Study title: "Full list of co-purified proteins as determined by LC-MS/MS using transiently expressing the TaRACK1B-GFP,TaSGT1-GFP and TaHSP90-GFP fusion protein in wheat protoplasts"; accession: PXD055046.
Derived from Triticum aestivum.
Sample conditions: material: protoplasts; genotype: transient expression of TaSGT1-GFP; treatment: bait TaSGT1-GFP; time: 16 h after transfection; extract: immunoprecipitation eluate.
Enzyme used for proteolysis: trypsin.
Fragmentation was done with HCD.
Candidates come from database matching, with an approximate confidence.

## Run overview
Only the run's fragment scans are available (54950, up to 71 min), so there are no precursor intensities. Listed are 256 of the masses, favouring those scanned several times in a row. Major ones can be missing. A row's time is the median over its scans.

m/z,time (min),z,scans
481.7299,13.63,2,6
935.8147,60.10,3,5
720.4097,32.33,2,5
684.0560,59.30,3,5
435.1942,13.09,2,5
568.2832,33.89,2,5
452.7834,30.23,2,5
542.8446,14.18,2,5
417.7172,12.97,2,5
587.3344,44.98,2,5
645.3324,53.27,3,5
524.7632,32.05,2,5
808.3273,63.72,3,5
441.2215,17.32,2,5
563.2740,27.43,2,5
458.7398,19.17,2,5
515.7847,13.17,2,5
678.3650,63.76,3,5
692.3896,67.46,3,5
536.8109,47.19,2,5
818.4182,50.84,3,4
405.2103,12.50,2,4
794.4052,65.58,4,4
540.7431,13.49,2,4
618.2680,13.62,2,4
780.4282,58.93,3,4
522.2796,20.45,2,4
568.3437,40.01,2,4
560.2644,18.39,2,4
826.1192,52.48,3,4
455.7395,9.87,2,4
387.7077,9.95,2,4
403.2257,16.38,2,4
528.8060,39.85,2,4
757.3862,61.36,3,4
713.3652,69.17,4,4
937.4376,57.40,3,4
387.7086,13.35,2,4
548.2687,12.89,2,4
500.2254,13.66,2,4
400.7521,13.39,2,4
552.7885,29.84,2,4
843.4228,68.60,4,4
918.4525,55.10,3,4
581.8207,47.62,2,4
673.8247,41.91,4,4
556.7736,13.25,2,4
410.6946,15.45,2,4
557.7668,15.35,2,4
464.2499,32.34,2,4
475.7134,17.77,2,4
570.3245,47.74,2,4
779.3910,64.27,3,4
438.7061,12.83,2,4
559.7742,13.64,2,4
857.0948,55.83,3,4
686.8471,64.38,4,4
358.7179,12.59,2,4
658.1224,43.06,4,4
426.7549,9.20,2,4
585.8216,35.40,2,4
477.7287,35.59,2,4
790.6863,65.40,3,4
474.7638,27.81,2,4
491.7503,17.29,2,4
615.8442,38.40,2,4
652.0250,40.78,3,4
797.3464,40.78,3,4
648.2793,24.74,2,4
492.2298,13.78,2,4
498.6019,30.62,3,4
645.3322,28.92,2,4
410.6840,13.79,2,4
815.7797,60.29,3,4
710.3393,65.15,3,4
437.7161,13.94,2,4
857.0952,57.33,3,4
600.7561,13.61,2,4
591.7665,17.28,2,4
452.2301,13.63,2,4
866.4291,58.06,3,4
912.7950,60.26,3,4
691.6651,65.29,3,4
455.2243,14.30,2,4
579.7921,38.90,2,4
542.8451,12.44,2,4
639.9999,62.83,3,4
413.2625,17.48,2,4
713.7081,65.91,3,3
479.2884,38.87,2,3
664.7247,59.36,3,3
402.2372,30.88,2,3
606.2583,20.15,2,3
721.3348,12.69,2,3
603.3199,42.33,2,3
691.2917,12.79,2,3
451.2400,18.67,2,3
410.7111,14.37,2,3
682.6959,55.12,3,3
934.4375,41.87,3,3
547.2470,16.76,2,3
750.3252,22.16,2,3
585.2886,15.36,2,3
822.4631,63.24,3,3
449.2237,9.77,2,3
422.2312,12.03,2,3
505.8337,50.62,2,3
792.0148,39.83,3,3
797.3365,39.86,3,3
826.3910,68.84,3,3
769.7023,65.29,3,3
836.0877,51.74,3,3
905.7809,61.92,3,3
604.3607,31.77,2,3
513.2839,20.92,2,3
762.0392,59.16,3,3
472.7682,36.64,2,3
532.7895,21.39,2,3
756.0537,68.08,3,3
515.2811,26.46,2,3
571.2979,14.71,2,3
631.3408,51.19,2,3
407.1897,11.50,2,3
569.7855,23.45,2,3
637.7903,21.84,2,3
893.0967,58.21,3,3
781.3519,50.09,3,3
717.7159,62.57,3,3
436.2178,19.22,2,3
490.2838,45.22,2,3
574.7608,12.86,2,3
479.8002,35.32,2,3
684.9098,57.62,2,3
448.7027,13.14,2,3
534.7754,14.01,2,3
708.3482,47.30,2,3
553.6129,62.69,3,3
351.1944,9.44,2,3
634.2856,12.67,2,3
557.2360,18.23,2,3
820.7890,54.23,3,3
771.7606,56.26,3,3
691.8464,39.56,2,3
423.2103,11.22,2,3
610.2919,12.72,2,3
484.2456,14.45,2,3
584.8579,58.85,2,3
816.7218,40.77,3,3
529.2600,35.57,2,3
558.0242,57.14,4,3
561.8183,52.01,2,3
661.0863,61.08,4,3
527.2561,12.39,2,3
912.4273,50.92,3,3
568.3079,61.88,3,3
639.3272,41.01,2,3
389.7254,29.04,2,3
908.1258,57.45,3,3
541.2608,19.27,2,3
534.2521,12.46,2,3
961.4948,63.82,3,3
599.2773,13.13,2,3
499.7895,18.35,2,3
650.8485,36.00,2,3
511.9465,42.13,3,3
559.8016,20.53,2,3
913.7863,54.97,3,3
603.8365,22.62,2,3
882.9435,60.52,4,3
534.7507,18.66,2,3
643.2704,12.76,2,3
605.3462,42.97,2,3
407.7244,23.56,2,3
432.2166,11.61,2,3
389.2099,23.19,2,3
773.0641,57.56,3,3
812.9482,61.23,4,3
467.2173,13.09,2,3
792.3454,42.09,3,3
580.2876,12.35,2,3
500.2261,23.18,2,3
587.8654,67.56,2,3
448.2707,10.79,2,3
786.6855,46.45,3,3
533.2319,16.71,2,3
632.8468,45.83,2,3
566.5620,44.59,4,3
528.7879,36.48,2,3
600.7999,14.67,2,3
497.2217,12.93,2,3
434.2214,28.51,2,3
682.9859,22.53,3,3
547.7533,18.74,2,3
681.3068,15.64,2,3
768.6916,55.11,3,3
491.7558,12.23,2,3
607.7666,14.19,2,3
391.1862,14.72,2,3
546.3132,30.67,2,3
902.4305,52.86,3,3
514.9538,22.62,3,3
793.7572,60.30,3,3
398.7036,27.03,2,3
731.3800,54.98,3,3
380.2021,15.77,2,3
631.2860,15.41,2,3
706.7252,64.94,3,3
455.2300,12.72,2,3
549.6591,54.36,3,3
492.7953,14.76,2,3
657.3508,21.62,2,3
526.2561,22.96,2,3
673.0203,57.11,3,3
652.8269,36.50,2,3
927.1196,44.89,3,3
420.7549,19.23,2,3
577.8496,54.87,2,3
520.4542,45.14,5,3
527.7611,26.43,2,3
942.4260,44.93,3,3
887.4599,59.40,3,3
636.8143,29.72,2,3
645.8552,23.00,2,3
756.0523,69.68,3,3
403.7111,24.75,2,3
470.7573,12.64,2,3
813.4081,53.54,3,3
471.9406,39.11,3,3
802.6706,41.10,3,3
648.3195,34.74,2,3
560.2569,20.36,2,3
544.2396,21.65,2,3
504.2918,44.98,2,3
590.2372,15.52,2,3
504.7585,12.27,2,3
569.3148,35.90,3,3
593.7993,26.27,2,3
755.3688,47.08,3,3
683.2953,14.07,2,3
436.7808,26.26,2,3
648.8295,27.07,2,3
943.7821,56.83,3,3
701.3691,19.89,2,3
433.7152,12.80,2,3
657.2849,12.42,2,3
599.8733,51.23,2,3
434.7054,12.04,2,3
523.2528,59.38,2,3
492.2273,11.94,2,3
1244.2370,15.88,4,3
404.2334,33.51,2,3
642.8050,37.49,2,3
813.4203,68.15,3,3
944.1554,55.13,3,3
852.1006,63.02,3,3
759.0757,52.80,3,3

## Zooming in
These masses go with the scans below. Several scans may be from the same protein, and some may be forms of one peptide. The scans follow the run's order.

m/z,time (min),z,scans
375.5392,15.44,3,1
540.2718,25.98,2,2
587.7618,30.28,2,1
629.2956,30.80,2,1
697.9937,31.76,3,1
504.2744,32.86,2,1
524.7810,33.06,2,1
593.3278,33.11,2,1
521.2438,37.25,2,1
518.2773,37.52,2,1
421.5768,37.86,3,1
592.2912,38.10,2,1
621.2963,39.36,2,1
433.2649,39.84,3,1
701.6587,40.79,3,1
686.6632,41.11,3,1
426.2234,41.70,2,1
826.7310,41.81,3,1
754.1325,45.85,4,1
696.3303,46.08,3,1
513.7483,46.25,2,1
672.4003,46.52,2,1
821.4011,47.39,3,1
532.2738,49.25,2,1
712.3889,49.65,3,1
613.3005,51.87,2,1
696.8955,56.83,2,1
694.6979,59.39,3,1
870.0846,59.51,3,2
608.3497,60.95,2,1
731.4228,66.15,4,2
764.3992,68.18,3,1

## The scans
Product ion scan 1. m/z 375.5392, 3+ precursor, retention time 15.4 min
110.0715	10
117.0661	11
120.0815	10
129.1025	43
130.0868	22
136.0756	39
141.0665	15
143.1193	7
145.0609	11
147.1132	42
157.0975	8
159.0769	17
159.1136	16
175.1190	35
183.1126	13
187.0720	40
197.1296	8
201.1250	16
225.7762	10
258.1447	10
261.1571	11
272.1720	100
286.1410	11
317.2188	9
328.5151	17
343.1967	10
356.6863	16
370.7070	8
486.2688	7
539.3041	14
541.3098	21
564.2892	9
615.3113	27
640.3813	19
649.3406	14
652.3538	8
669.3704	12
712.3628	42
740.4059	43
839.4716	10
Hits:
#1 VGEVAQSHGLK [99%]
Peak identities: 147.1132 y1; 317.2188 y3; 159.1136 y3++; 541.3098 y5; 669.3704 y6; 740.4059 y7; 370.7070 y7++; 839.4716 y8; 157.0975 b2; 286.1410 b3; 130.0868 y1-NH3; 129.1025 a2; 258.1447 a3; 110.0715 Imm-H

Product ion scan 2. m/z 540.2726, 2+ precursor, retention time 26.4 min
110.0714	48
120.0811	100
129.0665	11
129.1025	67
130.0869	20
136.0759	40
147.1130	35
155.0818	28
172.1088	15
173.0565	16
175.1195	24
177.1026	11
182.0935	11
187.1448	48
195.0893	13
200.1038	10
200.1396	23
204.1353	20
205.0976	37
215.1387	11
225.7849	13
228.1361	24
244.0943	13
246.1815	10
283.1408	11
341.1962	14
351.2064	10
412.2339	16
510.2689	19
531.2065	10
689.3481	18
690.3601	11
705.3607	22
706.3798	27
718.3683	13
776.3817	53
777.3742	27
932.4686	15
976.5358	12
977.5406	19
Hits:
#1 FGVSGADEAVK [99%]
Peak identities: 147.1130 y1; 246.1815 y2; 689.3481 y7; 776.3817 y8; 932.4686 y10; 205.0976 b2; 129.1025 y1-H2O; 130.0869 y1-NH3; 177.1026 a2; 244.0943 int GAD; 120.0811 Imm-F

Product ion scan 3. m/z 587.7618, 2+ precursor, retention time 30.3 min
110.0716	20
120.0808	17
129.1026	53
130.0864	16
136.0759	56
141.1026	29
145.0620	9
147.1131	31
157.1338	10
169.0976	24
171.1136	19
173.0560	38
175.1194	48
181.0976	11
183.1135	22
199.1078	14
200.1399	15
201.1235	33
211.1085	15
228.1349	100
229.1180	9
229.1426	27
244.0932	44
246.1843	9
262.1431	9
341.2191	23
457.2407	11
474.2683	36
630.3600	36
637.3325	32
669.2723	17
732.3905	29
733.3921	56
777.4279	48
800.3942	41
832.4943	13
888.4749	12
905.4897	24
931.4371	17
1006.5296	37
Hits:
#1 DGAMYYPTTR [98%]
Peak identities: 175.1194 y1; 474.2683 y4; 637.3325 y5; 800.3942 y6; 931.4371 y7; 173.0560 b2; 244.0932 b3; 457.2407 y4-NH3; 145.0620 a2; 136.0759 Imm-Y

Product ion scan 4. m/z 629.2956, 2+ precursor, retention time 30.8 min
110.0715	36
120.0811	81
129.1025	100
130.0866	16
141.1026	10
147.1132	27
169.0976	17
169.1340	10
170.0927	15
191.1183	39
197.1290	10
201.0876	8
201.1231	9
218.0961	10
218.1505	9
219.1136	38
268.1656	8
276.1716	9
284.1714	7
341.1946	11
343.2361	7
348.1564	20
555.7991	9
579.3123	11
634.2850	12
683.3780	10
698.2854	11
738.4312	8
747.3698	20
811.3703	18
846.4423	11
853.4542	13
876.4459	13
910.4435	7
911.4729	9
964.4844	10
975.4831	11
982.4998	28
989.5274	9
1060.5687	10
Hits:
#1 FAEVLEM(+15.99)M(+15.99)GAK [99%]
Peak identities: 147.1132 y1; 218.1505 y2; 698.2854 y6; 811.3703 y7; 910.4435 y8; 219.1136 b2; 348.1564 b3; 129.1025 y1-H2O; 130.0866 y1-NH3; 201.1231 y2-NH3; 634.2850 y6-CH4SO; 747.3698 y7-CH4SO; 846.4423 y8-CH4SO; 975.4831 y9-CH4SO; 191.1183 a2; 120.0811 Imm-F

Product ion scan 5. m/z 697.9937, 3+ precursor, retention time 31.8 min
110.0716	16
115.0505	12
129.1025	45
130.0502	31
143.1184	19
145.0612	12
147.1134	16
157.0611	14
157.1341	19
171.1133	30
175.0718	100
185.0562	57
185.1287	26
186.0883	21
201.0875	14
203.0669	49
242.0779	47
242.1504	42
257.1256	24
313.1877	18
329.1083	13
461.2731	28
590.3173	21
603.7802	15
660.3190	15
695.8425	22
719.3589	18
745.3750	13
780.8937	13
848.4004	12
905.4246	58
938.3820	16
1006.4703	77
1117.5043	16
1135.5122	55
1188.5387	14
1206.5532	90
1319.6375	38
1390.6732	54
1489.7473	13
Hits:
#1 DSGSNAAVALAETGEEEGKEK [99%]
Peak identities: 147.1134 y1; 461.2731 y4; 590.3173 y5; 719.3589 y6; 848.4004 y7; 905.4246 y8; 1006.4703 y9; 1135.5122 y10; 1206.5532 y11; 603.7802 y11++; 1319.6375 y12; 660.3190 y12++; 1390.6732 y13; 695.8425 y13++; 1489.7473 y14; 745.3750 y14++; 780.8937 y15++; 203.0669 b2; 129.1025 y1-H2O; 1117.5043 y10-H2O; 1188.5387 y11-H2O; 185.0562 b2-H2O; 242.0779 b3-H2O; 329.1083 b4-H2O; 175.0718 a2; 143.1184 int AV-CO; 145.0612 int SG; 157.1341 int AL-CO; 171.1133 int AV; 185.1287 int AL; 186.0883 int NA; 201.0875 int AE; 242.1504 int AAV; 257.1256 int NAA; 313.1877 int AAVA

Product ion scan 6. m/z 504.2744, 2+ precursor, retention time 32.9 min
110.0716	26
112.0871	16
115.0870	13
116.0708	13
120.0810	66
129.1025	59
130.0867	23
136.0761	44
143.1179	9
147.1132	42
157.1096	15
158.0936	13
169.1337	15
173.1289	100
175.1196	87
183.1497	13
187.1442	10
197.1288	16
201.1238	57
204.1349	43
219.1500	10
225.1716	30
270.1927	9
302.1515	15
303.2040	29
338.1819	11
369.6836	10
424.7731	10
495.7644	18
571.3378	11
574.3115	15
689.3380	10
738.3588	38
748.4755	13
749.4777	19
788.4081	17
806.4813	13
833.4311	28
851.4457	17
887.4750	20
Hits:
#1 RLPGFFDR [98%]
Peak identities: 175.1196 y1; 738.3588 y6; 369.6836 y6++; 851.4457 y7; 270.1927 b2; 571.3378 b5; 833.4311 b7; 157.1096 y1-H2O; 158.0936 y1-NH3; 495.7644 prec-NH3++; 302.1515 int PGF; 112.0871 Imm-R-NH3; 120.0810 Imm-F

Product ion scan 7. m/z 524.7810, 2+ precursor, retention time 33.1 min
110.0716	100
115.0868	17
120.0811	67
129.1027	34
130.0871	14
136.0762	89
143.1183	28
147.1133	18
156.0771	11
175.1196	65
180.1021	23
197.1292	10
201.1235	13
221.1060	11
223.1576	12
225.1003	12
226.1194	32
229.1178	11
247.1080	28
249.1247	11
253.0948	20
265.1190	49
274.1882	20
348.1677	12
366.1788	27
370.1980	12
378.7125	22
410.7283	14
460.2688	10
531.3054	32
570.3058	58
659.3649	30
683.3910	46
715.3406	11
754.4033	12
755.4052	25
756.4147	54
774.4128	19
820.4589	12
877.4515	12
Hits:
#1 IDHIFFTR [99%]
Peak identities: 175.1196 y1; 570.3058 y4; 683.3910 y5; 410.7283 y6++; 229.1178 b2; 366.1788 b3; 348.1677 b3-H2O; 201.1235 a2; 110.0716 Imm-H; 120.0811 Imm-F

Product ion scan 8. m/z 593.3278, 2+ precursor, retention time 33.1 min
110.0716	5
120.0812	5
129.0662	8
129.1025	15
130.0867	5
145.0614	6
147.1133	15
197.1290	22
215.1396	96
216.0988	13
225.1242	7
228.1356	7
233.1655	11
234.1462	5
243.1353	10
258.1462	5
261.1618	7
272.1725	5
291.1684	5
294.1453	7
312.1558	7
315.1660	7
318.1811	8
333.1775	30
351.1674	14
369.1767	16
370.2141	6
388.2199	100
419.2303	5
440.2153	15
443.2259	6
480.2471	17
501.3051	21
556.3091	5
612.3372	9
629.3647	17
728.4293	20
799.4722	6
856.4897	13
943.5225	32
Hits:
#1 EISGAVQLPGSK [99%]
Peak identities: 147.1133 y1; 234.1462 y2; 291.1684 y3; 388.2199 y4; 501.3051 y5; 629.3647 y6; 728.4293 y7; 799.4722 y8; 856.4897 y9; 943.5225 y10; 243.1353 b2; 129.1025 y1-H2O; 130.0867 y1-NH3; 370.2141 y4-H2O; 612.3372 y6-NH3; 225.1242 b2-H2O; 312.1558 b3-H2O; 369.1767 b4-H2O; 440.2153 b5-H2O; 215.1396 a2; 129.0662 int GA; 145.0614 int SG; 216.0988 int SGA; 228.1356 int VQ; 258.1462 int ISG; 315.1660 int SGAV

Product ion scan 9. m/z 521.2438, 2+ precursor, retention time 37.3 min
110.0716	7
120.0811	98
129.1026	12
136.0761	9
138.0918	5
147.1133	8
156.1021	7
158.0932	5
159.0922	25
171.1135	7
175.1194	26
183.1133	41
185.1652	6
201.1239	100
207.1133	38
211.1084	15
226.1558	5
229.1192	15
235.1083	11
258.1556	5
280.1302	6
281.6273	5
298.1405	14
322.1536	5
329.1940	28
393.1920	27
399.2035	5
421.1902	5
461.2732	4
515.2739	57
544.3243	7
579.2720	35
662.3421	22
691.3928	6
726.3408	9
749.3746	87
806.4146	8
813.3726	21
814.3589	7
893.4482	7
Hits:
#1 EVSFWAM(+15.99)R [98%]
Peak identities: 175.1194 y1; 322.1536 y2; 393.1920 y3; 579.2720 y4; 726.3408 y5; 813.3726 y6; 229.1192 b2; 158.0932 y1-NH3; 258.1556 y2-CH4SO; 329.1940 y3-CH4SO; 515.2739 y4-CH4SO; 281.6273 y4-NH3++; 662.3421 y5-CH4SO; 749.3746 y6-CH4SO; 211.1084 b2-H2O; 298.1405 b3-H2O; 201.1239 a2; 421.1902 int SFW; 120.0811 Imm-F; 159.0922 Imm-W
Likely also present: FSDFAQLGR (2+, m/z 520.76): 235.1083 b2; 544.3243 y5; 691.3928 y6; 806.4146 y7; 893.4482 y8

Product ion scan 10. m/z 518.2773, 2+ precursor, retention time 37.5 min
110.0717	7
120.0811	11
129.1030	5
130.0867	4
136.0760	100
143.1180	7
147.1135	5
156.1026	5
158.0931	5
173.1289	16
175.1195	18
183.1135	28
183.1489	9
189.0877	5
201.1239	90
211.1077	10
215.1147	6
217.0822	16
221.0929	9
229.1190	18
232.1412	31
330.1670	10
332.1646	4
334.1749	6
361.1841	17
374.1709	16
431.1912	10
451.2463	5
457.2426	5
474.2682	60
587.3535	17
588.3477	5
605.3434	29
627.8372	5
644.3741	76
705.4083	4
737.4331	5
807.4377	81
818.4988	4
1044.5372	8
Hits:
#1 EVYGILEGR [99%]
Peak identities: 175.1195 y1; 232.1412 y2; 361.1841 y3; 474.2682 y4; 587.3535 y5; 644.3741 y6; 807.4377 y7; 229.1190 b2; 158.0931 y1-NH3; 215.1147 y2-NH3; 457.2426 y4-NH3; 211.1077 b2-H2O; 374.1709 b3-H2O; 431.1912 b4-H2O; 201.1239 a2; 221.0929 int YG; 334.1749 int YGI; 136.0760 Imm-Y

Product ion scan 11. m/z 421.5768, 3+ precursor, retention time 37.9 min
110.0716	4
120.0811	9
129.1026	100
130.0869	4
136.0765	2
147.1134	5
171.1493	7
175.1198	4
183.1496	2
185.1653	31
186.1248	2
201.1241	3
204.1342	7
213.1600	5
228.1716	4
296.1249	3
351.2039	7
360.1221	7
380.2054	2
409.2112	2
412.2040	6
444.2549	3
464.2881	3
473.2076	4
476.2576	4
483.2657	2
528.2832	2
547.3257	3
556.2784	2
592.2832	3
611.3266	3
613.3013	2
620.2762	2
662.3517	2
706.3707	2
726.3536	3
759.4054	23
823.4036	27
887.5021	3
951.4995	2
Hits:
#1 LVVKPDM(+15.99)LFGK [99%]
Peak identities: 147.1134 y1; 204.1342 y2; 351.2039 y3; 464.2881 y4; 611.3266 y5; 726.3536 y6; 823.4036 y7; 412.2040 y7++; 951.4995 y8; 476.2576 y8++; 213.1600 b2; 129.1026 y1-H2O; 130.0869 y1-NH3; 186.1248 y2-H2O; 547.3257 y5-CH4SO; 662.3517 y6-CH4SO; 759.4054 y7-CH4SO; 380.2054 y7-CH4SO++; 887.5021 y8-CH4SO; 444.2549 y8-CH4SO++; 185.1653 a2; 360.1221 int PDM(+15.99); 473.2076 int PDM(+15.99)L; 620.2762 int PDM(+15.99)LF; 120.0811 Imm-F

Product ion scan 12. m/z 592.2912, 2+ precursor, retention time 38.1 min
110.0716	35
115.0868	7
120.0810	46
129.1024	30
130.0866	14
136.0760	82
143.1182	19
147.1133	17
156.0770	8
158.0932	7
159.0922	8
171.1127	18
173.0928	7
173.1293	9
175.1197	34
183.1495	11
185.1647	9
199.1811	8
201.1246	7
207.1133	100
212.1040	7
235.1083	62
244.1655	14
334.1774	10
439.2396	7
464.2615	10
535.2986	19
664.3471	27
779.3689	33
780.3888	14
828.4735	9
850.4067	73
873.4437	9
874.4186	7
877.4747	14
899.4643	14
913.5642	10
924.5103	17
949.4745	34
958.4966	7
Hits:
#1 SFVADEAAFAR [99%]
Peak identities: 175.1197 y1; 464.2615 y4; 535.2986 y5; 664.3471 y6; 779.3689 y7; 850.4067 y8; 949.4745 y9; 235.1083 b2; 334.1774 b3; 158.0932 y1-NH3; 207.1133 a2; 143.1182 int VA-CO; 171.1127 int VA; 120.0810 Imm-F

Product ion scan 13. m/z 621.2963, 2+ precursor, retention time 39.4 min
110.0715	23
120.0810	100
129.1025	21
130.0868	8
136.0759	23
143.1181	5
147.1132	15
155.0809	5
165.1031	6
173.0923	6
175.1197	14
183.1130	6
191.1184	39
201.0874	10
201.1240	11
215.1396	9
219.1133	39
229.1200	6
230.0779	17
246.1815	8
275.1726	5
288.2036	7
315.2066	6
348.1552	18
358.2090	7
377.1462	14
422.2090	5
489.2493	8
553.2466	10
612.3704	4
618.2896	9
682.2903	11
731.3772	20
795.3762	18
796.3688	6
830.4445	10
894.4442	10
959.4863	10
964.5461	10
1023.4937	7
Against scan 4, the neutral mass is about 16.00 Da lighter. Shared peaks include scan 4's b2, b3 and y1. Shifted by that mass: scan 4's y6 to 682.2903, y7 to 795.3762, y8 to 894.4442.
Hits:
#1 FAEVLEMM(+15.99)GAK [90%]
#2 FAEVLEM(+15.99)MGAK [5%]
Peak identities, taking the likeliest candidate: 147.1132 y1; 275.1726 y3; 422.2090 y4; 553.2466 y5; 682.2903 y6; 795.3762 y7; 894.4442 y8; 1023.4937 y9; 219.1133 b2; 348.1552 b3; 129.1025 y1-H2O; 130.0868 y1-NH3; 201.1240 y2-NH3; 358.2090 y4-CH4SO; 489.2493 y5-CH4SO; 618.2896 y6-CH4SO; 731.3772 y7-CH4SO; 830.4445 y8-CH4SO; 959.4863 y9-CH4SO; 191.1184 a2; 173.0923 int AE-CO; 201.0874 int AE; 229.1200 int EV; 120.0810 Imm-F

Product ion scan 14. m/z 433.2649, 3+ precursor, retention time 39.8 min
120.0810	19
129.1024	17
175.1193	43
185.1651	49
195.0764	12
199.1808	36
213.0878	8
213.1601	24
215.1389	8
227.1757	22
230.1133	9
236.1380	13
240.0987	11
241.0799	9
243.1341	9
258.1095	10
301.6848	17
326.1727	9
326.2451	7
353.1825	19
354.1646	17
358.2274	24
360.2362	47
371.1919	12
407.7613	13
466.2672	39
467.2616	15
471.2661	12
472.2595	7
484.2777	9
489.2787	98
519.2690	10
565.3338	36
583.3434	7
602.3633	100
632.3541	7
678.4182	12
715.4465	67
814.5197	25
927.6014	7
Hits:
#1 QEILVLIEGKR [99%]
Peak identities: 175.1193 y1; 360.2362 y3; 489.2787 y4; 602.3633 y5; 301.6848 y5++; 715.4465 y6; 358.2274 y6++; 814.5197 y7; 407.7613 y7++; 927.6014 y8; 258.1095 b2; 371.1919 b3; 484.2777 b4; 583.3434 b5; 471.2661 y4-H2O; 236.1380 y4-H2O++; 240.0987 b2-H2O; 241.0799 b2-NH3; 353.1825 b3-H2O; 354.1646 b3-NH3; 466.2672 b4-H2O; 565.3338 b5-H2O; 678.4182 b6-H2O; 230.1133 a2; 185.1651 int LV-CO; 199.1808 int IL-CO; 213.1601 int LV; 215.1389 int EI-CO; 227.1757 int IL; 243.1341 int EI; 326.2451 int ILV

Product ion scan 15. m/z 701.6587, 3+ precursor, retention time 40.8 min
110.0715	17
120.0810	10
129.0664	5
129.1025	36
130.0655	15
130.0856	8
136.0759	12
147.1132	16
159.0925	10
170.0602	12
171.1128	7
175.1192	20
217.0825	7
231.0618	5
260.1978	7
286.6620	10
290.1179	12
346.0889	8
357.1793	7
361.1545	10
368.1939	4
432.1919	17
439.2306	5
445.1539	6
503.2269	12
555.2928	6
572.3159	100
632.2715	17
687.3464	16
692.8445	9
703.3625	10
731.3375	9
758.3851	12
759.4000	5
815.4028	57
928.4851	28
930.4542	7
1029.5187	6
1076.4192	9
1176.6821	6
Hits:
#1 AAM(+15.99)AAAEVDDDVLGADPTAQR [99%]
Peak identities: 175.1192 y1; 572.3159 y5; 286.6620 y5++; 687.3464 y6; 758.3851 y7; 815.4028 y8; 928.4851 y9; 290.1179 b3; 361.1545 b4; 432.1919 b5; 503.2269 b6; 632.2715 b7; 731.3375 b8; 1076.4192 b11; 555.2928 y5-NH3; 368.1939 b5-CH4SO; 439.2306 b6-CH4SO; 129.0664 int GA; 171.1128 int LG; 231.0618 int DD; 346.0889 int DDD; 357.1793 int LGAD; 445.1539 int VDDD

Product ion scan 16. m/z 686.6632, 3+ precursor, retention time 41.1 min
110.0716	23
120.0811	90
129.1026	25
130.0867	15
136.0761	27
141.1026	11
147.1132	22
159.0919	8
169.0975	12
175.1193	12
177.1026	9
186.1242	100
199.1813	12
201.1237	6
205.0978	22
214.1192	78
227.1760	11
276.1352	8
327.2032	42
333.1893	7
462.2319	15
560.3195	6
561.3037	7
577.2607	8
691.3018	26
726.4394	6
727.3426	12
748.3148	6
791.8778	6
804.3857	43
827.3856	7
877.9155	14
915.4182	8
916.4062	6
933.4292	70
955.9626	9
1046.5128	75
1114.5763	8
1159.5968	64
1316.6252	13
Hits:
#1 FGVTAEHSDSWDRFYIK [99%]
Peak identities: 147.1132 y1; 726.4394 y5; 1114.5763 y8; 1316.6252 y10; 727.3426 y11++; 791.8778 y12++; 827.3856 y13++; 877.9155 y14++; 955.9626 y16++; 205.0978 b2; 129.1026 y1-H2O; 130.0867 y1-NH3; 177.1026 a2; 110.0716 Imm-H; 120.0811 Imm-F; 136.0761 Imm-Y; 159.0919 Imm-W
Likely also present: NVLLEINDEASR (2+, m/z 686.86): 175.1193 y1; 214.1192 b2; 327.2032 b3; 333.1893 y3; 462.2319 y4; 577.2607 y5; 691.3018 y6; 804.3857 y7; 933.4292 y8; 1046.5128 y9; 1159.5968 y10

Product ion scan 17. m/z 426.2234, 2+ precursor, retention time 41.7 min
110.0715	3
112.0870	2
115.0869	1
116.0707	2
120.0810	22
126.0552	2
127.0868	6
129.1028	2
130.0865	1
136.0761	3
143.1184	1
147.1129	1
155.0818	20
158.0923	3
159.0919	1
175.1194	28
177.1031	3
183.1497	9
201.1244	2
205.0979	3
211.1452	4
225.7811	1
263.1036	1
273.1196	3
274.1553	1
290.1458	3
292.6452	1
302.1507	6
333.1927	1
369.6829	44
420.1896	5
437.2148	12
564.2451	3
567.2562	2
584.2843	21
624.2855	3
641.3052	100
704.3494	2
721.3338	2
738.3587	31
Against scan 6, the neutral mass is about 156.10 Da lighter. The peaks in common include that scan's y1, y6 and y6++.
Hits:
#1 LPGFFDR [99%]
Peak identities: 175.1194 y1; 290.1458 y2; 437.2148 y3; 584.2843 y4; 292.6452 y4++; 641.3052 y5; 738.3587 y6; 369.6829 y6++; 211.1452 b2; 158.0923 y1-NH3; 273.1196 y2-NH3; 420.1896 y3-NH3; 567.2562 y4-NH3; 721.3338 y6-NH3; 183.1497 a2; 127.0868 int PG-CO; 155.0818 int PG; 177.1031 int GF-CO; 205.0979 int GF; 263.1036 int FD; 302.1507 int PGF; 564.2451 int PGFFD; 112.0870 Imm-R-NH3; 120.0810 Imm-F

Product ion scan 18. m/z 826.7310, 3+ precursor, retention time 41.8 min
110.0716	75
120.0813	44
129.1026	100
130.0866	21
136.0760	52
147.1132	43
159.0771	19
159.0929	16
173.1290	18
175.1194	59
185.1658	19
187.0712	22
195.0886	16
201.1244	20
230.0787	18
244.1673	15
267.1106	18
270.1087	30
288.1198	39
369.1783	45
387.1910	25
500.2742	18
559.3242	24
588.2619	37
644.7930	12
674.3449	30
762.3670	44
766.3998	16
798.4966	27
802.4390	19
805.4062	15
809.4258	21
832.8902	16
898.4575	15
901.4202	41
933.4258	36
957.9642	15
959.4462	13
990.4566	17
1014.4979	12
Hits:
#1 DATVLIHEATFEDSM(+15.99)KDEAIAR [90%]
Peak identities: 175.1194 y1; 559.3242 y5; 674.3449 y6; 802.4390 y7; 933.4258 y16++; 187.0712 b2; 288.1198 b3; 387.1910 b4; 500.2742 b5; 901.4202 y16-CH4SO++; 270.1087 b3-H2O; 369.1783 b4-H2O; 159.0771 a2; 805.4062 prec-CH4SO+++; 173.1290 int TV-CO; 201.1244 int TV; 267.1106 int HE; 110.0716 Imm-H; 120.0813 Imm-F

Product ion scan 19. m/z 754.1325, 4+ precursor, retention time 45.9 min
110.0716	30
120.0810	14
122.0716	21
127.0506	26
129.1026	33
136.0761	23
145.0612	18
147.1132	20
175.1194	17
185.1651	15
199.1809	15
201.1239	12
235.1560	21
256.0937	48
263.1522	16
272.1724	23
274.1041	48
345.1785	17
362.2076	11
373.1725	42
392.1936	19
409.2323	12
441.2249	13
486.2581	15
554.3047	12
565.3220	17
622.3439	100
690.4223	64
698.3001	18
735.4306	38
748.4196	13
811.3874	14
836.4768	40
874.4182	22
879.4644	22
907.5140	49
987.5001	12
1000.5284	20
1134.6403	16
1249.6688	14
Hits:
#1 GSEVILGDNSHIHIYEN(+0.98)GGIATLGGVHPR [95%]
Peak identities: 175.1194 y1; 272.1724 y2; 409.2323 y3; 565.3220 y5; 622.3439 y6; 735.4306 y7; 836.4768 y8; 907.5140 y9; 1134.6403 y12; 1249.6688 y13; 145.0612 b2; 274.1041 b3; 373.1725 b4; 486.2581 b5; 127.0506 b2-H2O; 256.0937 b3-H2O; 874.4182 b16-NH3++; 345.1785 a4; 110.0716 Imm-H; 136.0761 Imm-Y

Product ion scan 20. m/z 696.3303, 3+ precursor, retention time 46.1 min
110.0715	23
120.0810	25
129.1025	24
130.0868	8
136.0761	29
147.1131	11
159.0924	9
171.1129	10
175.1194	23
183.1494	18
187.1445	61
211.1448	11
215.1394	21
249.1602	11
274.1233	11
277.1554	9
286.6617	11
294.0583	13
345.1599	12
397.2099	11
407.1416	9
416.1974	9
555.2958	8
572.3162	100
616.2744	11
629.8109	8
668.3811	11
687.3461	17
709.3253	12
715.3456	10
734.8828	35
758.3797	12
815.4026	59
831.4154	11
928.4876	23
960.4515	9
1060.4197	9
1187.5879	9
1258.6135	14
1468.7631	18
Relative to scan 15, this peptide measures about 15.99 Da lighter. Recurring here: scan 15's y1, y5, y5++, y6, y7, y8 and y9. Shifted by that mass: that scan's b4 to 345.1599, b5 to 416.1974, b7 to 616.2744, b8 to 715.3456, b11 to 1060.4197.
Hits:
#1 AAMAAAEVDDDVLGADPTAQR [99%]
Peak identities: 175.1194 y1; 572.3162 y5; 286.6617 y5++; 687.3461 y6; 758.3797 y7; 815.4026 y8; 928.4876 y9; 274.1233 b3; 345.1599 b4; 416.1974 b5; 616.2744 b7; 715.3456 b8; 1060.4197 b11; 171.1129 int LG

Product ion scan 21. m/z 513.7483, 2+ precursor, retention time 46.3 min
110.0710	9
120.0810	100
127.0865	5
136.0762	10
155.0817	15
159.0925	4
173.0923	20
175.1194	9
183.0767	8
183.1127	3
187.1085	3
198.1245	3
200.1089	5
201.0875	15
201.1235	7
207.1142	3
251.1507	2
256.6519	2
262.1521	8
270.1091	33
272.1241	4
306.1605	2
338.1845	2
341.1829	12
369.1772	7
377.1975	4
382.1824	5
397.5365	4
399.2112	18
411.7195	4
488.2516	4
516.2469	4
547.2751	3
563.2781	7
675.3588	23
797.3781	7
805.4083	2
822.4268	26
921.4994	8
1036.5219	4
Hits:
#1 EVSFWAMR with an M+1 precursor [85%]
Peak identities: 175.1194 y1; 306.1605 y2; 377.1975 y3; 563.2781 y4; 797.3781 y6; 201.1235 a2; 120.0810 Imm-F; 159.0925 Imm-W

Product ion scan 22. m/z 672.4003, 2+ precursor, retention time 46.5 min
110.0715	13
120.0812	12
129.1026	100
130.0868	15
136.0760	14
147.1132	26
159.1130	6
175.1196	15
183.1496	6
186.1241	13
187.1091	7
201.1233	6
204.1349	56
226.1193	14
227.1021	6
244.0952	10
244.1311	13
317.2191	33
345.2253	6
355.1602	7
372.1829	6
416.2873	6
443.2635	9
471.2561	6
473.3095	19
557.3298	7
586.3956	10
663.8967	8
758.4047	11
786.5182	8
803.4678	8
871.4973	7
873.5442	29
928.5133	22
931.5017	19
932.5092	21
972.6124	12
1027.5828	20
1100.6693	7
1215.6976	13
Hits:
#1 KDQVSSLLGVLGK [99%]
Peak identities: 147.1132 y1; 204.1349 y2; 317.2191 y3; 416.2873 y4; 473.3095 y5; 586.3956 y6; 786.5182 y8; 873.5442 y9; 972.6124 y10; 1100.6693 y11; 1215.6976 y12; 244.1311 b2; 471.2561 b4; 758.4047 b7; 871.4973 b8; 928.5133 b9; 1027.5828 b10; 129.1026 y1-H2O; 130.0868 y1-NH3; 186.1241 y2-H2O; 187.1091 y2-NH3; 226.1193 b2-H2O; 227.1021 b2-NH3; 355.1602 b3-NH3; 443.2635 a4; 201.1233 int SL; 244.0952 int DQ

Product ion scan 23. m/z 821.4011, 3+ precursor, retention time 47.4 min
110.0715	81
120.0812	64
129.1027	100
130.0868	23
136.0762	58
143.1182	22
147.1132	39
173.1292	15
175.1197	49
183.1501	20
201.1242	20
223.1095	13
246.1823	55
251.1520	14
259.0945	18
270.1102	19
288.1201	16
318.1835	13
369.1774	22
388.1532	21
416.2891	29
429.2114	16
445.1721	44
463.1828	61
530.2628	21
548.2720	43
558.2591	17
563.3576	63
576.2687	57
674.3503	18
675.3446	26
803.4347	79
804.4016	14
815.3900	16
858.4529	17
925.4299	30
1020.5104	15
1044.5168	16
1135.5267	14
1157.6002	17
Relative to scan 18, the neutral mass is about 15.99 Da lighter. The peaks in common include scan 18's b3, y1 and y6. Moved by the same mass, divided by the ion's charge: scan 18's y16++ to 925.4299.
Hits:
#1 DATVLIHEATFEDSMKDEAIAR [90%]
Peak identities: 175.1197 y1; 674.3503 y6; 1020.5104 y9; 925.4299 y16++; 288.1201 b3; 270.1102 b3-H2O; 369.1774 b4-H2O; 815.3900 prec-H2O+++; 110.0715 Imm-H; 120.0812 Imm-F

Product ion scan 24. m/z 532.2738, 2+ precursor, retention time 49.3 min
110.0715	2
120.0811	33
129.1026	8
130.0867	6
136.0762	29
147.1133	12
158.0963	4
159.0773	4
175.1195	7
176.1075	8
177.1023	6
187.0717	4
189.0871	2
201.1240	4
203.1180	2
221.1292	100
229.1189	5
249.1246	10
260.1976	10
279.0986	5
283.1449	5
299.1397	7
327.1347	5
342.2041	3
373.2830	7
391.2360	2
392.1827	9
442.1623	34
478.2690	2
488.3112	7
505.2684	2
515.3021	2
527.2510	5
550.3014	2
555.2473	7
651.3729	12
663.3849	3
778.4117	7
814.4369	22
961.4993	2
Hits:
#1 DAVDLFVER [90%]
Peak identities: 175.1195 y1; 550.3014 y4; 663.3849 y5; 778.4117 y6; 187.0717 b2; 159.0773 a2; 120.0811 Imm-F
Likely also present: TFYYDLLK (2+, m/z 531.78): 147.1133 y1; 249.1246 b2; 260.1976 y2; 373.2830 y3; 488.3112 y4; 651.3729 y5; 814.4369 y6

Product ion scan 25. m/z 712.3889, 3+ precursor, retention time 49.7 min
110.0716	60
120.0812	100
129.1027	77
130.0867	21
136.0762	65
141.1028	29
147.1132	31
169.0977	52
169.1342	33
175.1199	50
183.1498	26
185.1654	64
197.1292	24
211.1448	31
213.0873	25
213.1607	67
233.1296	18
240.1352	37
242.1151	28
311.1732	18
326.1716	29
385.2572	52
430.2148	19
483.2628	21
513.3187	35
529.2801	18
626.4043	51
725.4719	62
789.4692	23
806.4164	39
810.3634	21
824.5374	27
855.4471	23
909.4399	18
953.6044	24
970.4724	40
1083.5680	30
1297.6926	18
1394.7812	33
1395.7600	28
Hits:
#1 ATSVAAPAAPSGAEEVVLQPIR with an M+1 precursor [90%]
Peak identities: 175.1199 y1; 385.2572 y3; 513.3187 y4; 626.4043 y5; 725.4719 y6; 824.5374 y7; 1394.7812 y13; 242.1151 b3-H2O; 483.2628 b6-H2O; 240.1352 int AAP; 311.1732 int AAPA

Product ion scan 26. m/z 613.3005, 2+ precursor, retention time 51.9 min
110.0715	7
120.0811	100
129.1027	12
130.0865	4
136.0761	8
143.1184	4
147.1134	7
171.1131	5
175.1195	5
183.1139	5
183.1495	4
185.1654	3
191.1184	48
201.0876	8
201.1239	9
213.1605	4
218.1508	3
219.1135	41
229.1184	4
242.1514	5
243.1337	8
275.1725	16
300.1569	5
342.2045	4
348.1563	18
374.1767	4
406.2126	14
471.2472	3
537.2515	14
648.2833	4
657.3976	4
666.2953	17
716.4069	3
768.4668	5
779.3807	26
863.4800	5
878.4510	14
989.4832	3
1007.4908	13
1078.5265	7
Against scan 13, this peptide measures about 15.99 Da lighter. Shared peaks include that scan's b2, b3, y1 and y3. Moved by the same mass: scan 13's y4 to 406.2126, y5 to 537.2515, y6 to 666.2953, y7 to 779.3807, y8 to 878.4510.
Hits:
#1 FAEVLEMMGAK [99%]
Peak identities: 147.1134 y1; 218.1508 y2; 275.1725 y3; 406.2126 y4; 537.2515 y5; 666.2953 y6; 779.3807 y7; 878.4510 y8; 1007.4908 y9; 1078.5265 y10; 219.1135 b2; 348.1563 b3; 129.1027 y1-H2O; 130.0865 y1-NH3; 201.1239 y2-NH3; 648.2833 y6-H2O; 989.4832 y9-H2O; 191.1184 a2; 185.1654 int VL-CO; 201.0876 int AE; 213.1605 int VL; 229.1184 int EV; 243.1337 int LE; 300.1569 int AEV; 342.2045 int EVL; 374.1767 int LEM; 471.2472 int EVLE; 120.0811 Imm-F

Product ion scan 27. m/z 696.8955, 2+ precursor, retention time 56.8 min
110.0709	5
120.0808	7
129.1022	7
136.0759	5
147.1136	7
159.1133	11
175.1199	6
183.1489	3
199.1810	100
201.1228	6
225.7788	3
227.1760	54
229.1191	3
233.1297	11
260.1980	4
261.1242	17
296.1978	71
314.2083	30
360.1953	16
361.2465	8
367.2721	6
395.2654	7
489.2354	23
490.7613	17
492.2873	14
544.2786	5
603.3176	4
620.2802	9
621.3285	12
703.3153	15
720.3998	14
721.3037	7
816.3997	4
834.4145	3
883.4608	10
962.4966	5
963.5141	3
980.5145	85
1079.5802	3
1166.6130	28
Hits:
#1 LISVPYVEMTLK [99%]
Peak identities: 147.1136 y1; 260.1980 y2; 361.2465 y3; 492.2873 y4; 621.3285 y5; 720.3998 y6; 883.4608 y7; 980.5145 y8; 490.7613 y8++; 1079.5802 y9; 1166.6130 y10; 227.1760 b2; 314.2083 b3; 129.1022 y1-H2O; 603.3176 y5-H2O; 962.4966 y8-H2O; 296.1978 b3-H2O; 395.2654 b4-H2O; 199.1810 a2; 201.1228 int IS; 229.1191 int VE; 233.1297 int PY-CO; 261.1242 int PY; 360.1953 int VPY; 489.2354 int PYVE; 620.2802 int PYVEM; 136.0759 Imm-Y

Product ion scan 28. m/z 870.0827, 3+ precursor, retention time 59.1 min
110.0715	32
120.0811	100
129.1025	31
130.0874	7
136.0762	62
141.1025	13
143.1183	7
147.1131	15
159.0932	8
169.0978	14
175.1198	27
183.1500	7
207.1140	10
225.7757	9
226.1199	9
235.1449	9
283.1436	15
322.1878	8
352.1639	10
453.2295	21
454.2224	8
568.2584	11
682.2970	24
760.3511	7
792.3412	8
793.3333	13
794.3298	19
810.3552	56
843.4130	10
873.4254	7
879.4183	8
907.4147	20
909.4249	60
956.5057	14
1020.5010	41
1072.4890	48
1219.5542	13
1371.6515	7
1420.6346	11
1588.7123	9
Hits:
#1 FSQM(+15.99)FHLLPAGGSFYVQNDMFR [90%]
Peak identities: 175.1198 y1; 322.1878 y2; 453.2295 y3; 568.2584 y4; 682.2970 y5; 810.3552 y6; 909.4249 y7; 1072.4890 y8; 1219.5542 y9; 1420.6346 y12; 1588.7123 y14; 794.3298 b6; 907.4147 b7; 1020.5010 b8; 792.3412 y6-H2O; 793.3333 y6-NH3; 843.4130 b7-CH4SO; 956.5057 b8-CH4SO; 1371.6515 b13-H2O; 760.3511 b14-NH3++; 207.1140 a2; 879.4183 a7; 141.1025 int PA-CO; 169.0978 int PA; 226.1199 int PAG; 110.0715 Imm-H; 120.0811 Imm-F; 136.0762 Imm-Y

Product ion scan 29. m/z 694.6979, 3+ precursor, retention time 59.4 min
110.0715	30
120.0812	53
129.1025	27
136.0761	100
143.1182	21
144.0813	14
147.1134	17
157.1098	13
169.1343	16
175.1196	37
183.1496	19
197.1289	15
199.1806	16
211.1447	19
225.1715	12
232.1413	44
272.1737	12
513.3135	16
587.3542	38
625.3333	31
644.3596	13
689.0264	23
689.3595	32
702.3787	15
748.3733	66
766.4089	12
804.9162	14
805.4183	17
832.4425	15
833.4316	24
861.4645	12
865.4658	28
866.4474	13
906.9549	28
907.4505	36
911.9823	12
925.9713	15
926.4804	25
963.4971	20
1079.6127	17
Compared with scan 6, this peptide measures about 1074.54 Da heavier. The peaks in common include that scan's b7 and y1. Moved by the same mass, divided by the ion's charge: that scan's y6++ to 906.9549 (y15++ here).
Hits:
#1 RLPGFFDREVYDIIEGR [99%]
Peak identities: 175.1196 y1; 232.1413 y2; 587.3542 y5; 702.3787 y6; 625.3333 y10++; 906.9549 y15++; 963.4971 y16++; 833.4316 b7; 748.3733 b12++; 804.9162 b13++; 861.4645 b14++; 925.9713 b15++; 157.1098 y1-H2O; 689.0264 prec-NH3+++; 183.1496 int LP-CO; 211.1447 int LP; 120.0812 Imm-F; 136.0761 Imm-Y; 689.3595 prec-NH3+++ 13C; 805.4183 b13++ 13C; 907.4505 y15++ 13C; 926.4804 b15++ 13C

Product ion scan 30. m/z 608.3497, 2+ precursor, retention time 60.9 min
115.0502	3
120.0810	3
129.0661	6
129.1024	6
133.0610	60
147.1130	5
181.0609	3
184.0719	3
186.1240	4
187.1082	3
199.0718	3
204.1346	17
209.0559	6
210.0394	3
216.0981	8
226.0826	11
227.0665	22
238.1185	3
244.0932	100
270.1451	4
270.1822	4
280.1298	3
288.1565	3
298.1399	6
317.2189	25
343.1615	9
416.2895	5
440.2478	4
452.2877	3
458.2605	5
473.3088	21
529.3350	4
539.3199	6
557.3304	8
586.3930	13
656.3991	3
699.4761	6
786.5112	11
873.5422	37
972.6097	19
Compared with scan 22, this peptide measures about 128.10 Da lighter. Shared peaks include scan 22's y2, y3, y4, y5, y6, y8, y9 and y10. Shifted by that mass: that scan's b4 to 343.1615 (b3 here).
Hits:
#1 DQVSSLLGVLGK [99%]
Peak identities: 147.1130 y1; 204.1346 y2; 317.2189 y3; 416.2895 y4; 473.3088 y5; 586.3930 y6; 699.4761 y7; 786.5112 y8; 873.5422 y9; 972.6097 y10; 244.0932 b2; 343.1615 b3; 129.1024 y1-H2O; 186.1240 y2-H2O; 187.1082 y2-NH3; 226.0826 b2-H2O; 227.0665 b2-NH3; 216.0981 a2; 270.1451 int SSL-H2O; 270.1822 int LGV; 288.1565 int SSL

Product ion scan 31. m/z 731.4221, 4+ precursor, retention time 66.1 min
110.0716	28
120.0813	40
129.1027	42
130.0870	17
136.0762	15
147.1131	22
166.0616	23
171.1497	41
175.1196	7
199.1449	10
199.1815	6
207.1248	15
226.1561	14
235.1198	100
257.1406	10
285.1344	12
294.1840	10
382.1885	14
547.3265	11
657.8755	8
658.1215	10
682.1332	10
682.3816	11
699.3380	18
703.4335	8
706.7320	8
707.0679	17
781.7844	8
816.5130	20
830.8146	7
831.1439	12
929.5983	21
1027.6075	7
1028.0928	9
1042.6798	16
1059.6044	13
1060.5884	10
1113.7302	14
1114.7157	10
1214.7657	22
Hits:
#1 VVPHFPKPGIM(+15.99)FNDITALLLRPGVFK [90%]
Peak identities: 147.1131 y1; 294.1840 y2; 547.3265 y5; 703.4335 y6; 816.5130 y7; 929.5983 y8; 1042.6798 y9; 1113.7302 y10; 1214.7657 y11; 1059.6044 y19++; 706.7320 y19+++; 781.7844 y21+++; 830.8146 y22+++; 199.1449 b2; 129.1027 y1-H2O; 130.0870 y1-NH3; 171.1497 a2; 207.1248 int PH-CO; 226.1561 int PK; 235.1198 int PH; 257.1406 int HF-CO; 285.1344 int HF; 382.1885 int PHF; 110.0716 Imm-H; 120.0813 Imm-F; 707.0679 y19+++ 13C; 831.1439 y22+++ 13C

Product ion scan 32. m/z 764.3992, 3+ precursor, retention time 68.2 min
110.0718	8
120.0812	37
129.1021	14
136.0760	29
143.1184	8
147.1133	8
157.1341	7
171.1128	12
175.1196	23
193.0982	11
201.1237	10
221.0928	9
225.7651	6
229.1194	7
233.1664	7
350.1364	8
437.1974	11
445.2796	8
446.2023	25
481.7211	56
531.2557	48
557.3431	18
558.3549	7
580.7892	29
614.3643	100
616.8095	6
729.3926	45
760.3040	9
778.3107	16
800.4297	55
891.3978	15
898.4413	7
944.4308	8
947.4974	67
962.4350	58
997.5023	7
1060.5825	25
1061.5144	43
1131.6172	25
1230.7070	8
Hits:
#1 M(+15.99)PDVAM(+15.99)TLAVVALFADGPTAIR [98%]
Peak identities: 175.1196 y1; 557.3431 y5; 614.3643 y6; 729.3926 y7; 800.4297 y8; 947.4974 y9; 1060.5825 y10; 1131.6172 y11; 778.3107 b7; 891.3978 b8; 962.4350 b9; 1061.5144 b10; 760.3040 b7-H2O; 898.4413 b9-CH4SO; 944.4308 b9-H2O; 997.5023 b10-CH4SO; 143.1184 int VA-CO; 171.1128 int VA; 120.0812 Imm-F

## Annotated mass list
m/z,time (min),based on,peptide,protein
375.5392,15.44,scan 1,VGEVAQSHGLK,low-specificity L-threonine aldolase (A0A7H4LKQ2)
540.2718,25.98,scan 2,FGVSGADEAVK,ribonuclease Z (A0A9R1F508)
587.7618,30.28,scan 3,DGAMYYPTTR,low-specificity L-threonine aldolase (A0A7H4LKQ2)
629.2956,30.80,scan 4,FAEVLEM(+15.99)M(+15.99)GAK,3-phosphoshikimate 1-carboxyvinyltransferase (A0A3B6TCN7)
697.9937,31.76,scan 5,DSGSNAAVALAETGEEEGKEK,Myb-like domain-containing protein (A0A9R1EED2)
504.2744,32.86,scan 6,RLPGFFDR,Myb-like domain-containing protein (A0A9R1EED2)
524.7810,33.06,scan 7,IDHIFFTR,ribonuclease Z (A0A9R1F508)
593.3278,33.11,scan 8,EISGAVQLPGSK,3-phosphoshikimate 1-carboxyvinyltransferase (A0A3B6TCN7)
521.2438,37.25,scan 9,EVSFWAM(+15.99)R,Myb-like domain-containing protein (A0A9R1EED2)
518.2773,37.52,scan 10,EVYGILEGR,a variant or close relative of Myb-like domain-containing protein (A0A9R1EED2)
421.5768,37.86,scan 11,LVVKPDM(+15.99)LFGK,-
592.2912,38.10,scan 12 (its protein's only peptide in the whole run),SFVADEAAFAR,EF-hand domain-containing protein (A0A9R1I0I7) (rests on one peptide)
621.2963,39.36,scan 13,FAEVLEMM(+15.99)GAK (site uncertain),3-phosphoshikimate 1-carboxyvinyltransferase (A0A3B6TCN7)
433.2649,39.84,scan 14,QEILVLIEGKR,Myb-like domain-containing protein (A0A9R1EED2)
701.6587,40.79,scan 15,AAM(+15.99)AAAEVDDDVLGADPTAQR,low-specificity L-threonine aldolase (A0A7H4LKQ2)
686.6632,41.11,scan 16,FGVTAEHSDSWDRFYIK,3-phosphoshikimate 1-carboxyvinyltransferase (A0A3B6TCN7)
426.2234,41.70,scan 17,LPGFFDR,Myb-like domain-containing protein (A0A9R1EED2)
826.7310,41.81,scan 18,DATVLIHEATFEDSM(+15.99)KDEAIAR,ribonuclease Z (A0A9R1F508)
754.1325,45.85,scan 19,GSEVILGDNSHIHIYEN(+0.98)GGIATLGGVHPR,low-specificity L-threonine aldolase (A0A7H4LKQ2)
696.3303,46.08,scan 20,AAMAAAEVDDDVLGADPTAQR,low-specificity L-threonine aldolase (A0A7H4LKQ2)
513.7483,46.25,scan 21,EVSFWAMR with an M+1 precursor,Myb-like domain-containing protein (A0A9R1EED2)
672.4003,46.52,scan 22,KDQVSSLLGVLGK,Myb-like domain-containing protein (A0A9R1EED2)
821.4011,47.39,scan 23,DATVLIHEATFEDSMKDEAIAR,ribonuclease Z (A0A9R1F508)
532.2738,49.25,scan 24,DAVDLFVER,adenine phosphoribosyltransferase (A0A9R1E294)
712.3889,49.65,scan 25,ATSVAAPAAPSGAEEVVLQPIR with an M+1 precursor,3-phosphoshikimate 1-carboxyvinyltransferase (A0A3B6TCN7)
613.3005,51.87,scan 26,FAEVLEMMGAK,3-phosphoshikimate 1-carboxyvinyltransferase (A0A3B6TCN7)
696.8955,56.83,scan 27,LISVPYVEMTLK,3-phosphoshikimate 1-carboxyvinyltransferase (A0A3B6TCN7)
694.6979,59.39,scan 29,RLPGFFDREVYDIIEGR,Myb-like domain-containing protein (A0A9R1EED2)
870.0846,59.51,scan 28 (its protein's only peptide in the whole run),FSQM(+15.99)FHLLPAGGSFYVQNDMFR,NTF2 domain-containing protein (A0A341YDG0) (rests on one peptide)
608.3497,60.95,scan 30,DQVSSLLGVLGK,Myb-like domain-containing protein (A0A9R1EED2)
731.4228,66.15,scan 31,VVPHFPKPGIM(+15.99)FNDITALLLRPGVFK,adenine phosphoribosyltransferase (A0A9R1E294)
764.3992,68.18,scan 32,M(+15.99)PDVAM(+15.99)TLAVVALFADGPTAIR,3-phosphoshikimate 1-carboxyvinyltransferase (A0A3B6TCN7)

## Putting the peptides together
- Scans 1, 3, 15, 19 and 20: 4 peptides of low-specificity L-threonine aldolase (CAMPLR22A2D_LOCUS3805, A0A7H4LKQ2). These scans cover residues 22-42, 78-106, 129-138 and 162-172 of its 384 residues.
- Scans 2, 7, 18 and 23: 3 peptides of ribonuclease Z (CFC21_034817, A0A9R1F508). These scans cover residues 171-178, 655-665 and 848-869 of its 957 residues.
- Scans 4, 8, 13, 16, 25, 26, 27 and 32: 6 peptides of 3-phosphoshikimate 1-carboxyvinyltransferase (LOC123165688, A0A3B6TCN7). These scans cover residues 56-89, 270-281, 286-302, 352-362 and 395-416 of its 510 residues.
- Scans 5, 6, 9, 10, 14, 17, 21, 22, 29 and 30: 9 peptides of Myb-like domain-containing protein (CFC21_023637, A0A9R1EED2) or of its close relatives.
- Scans 24 and 31: 2 peptides of adenine phosphoribosyltransferase (CFC21_017947, A0A9R1E294). These scans cover residues 40-74 of its 203 residues.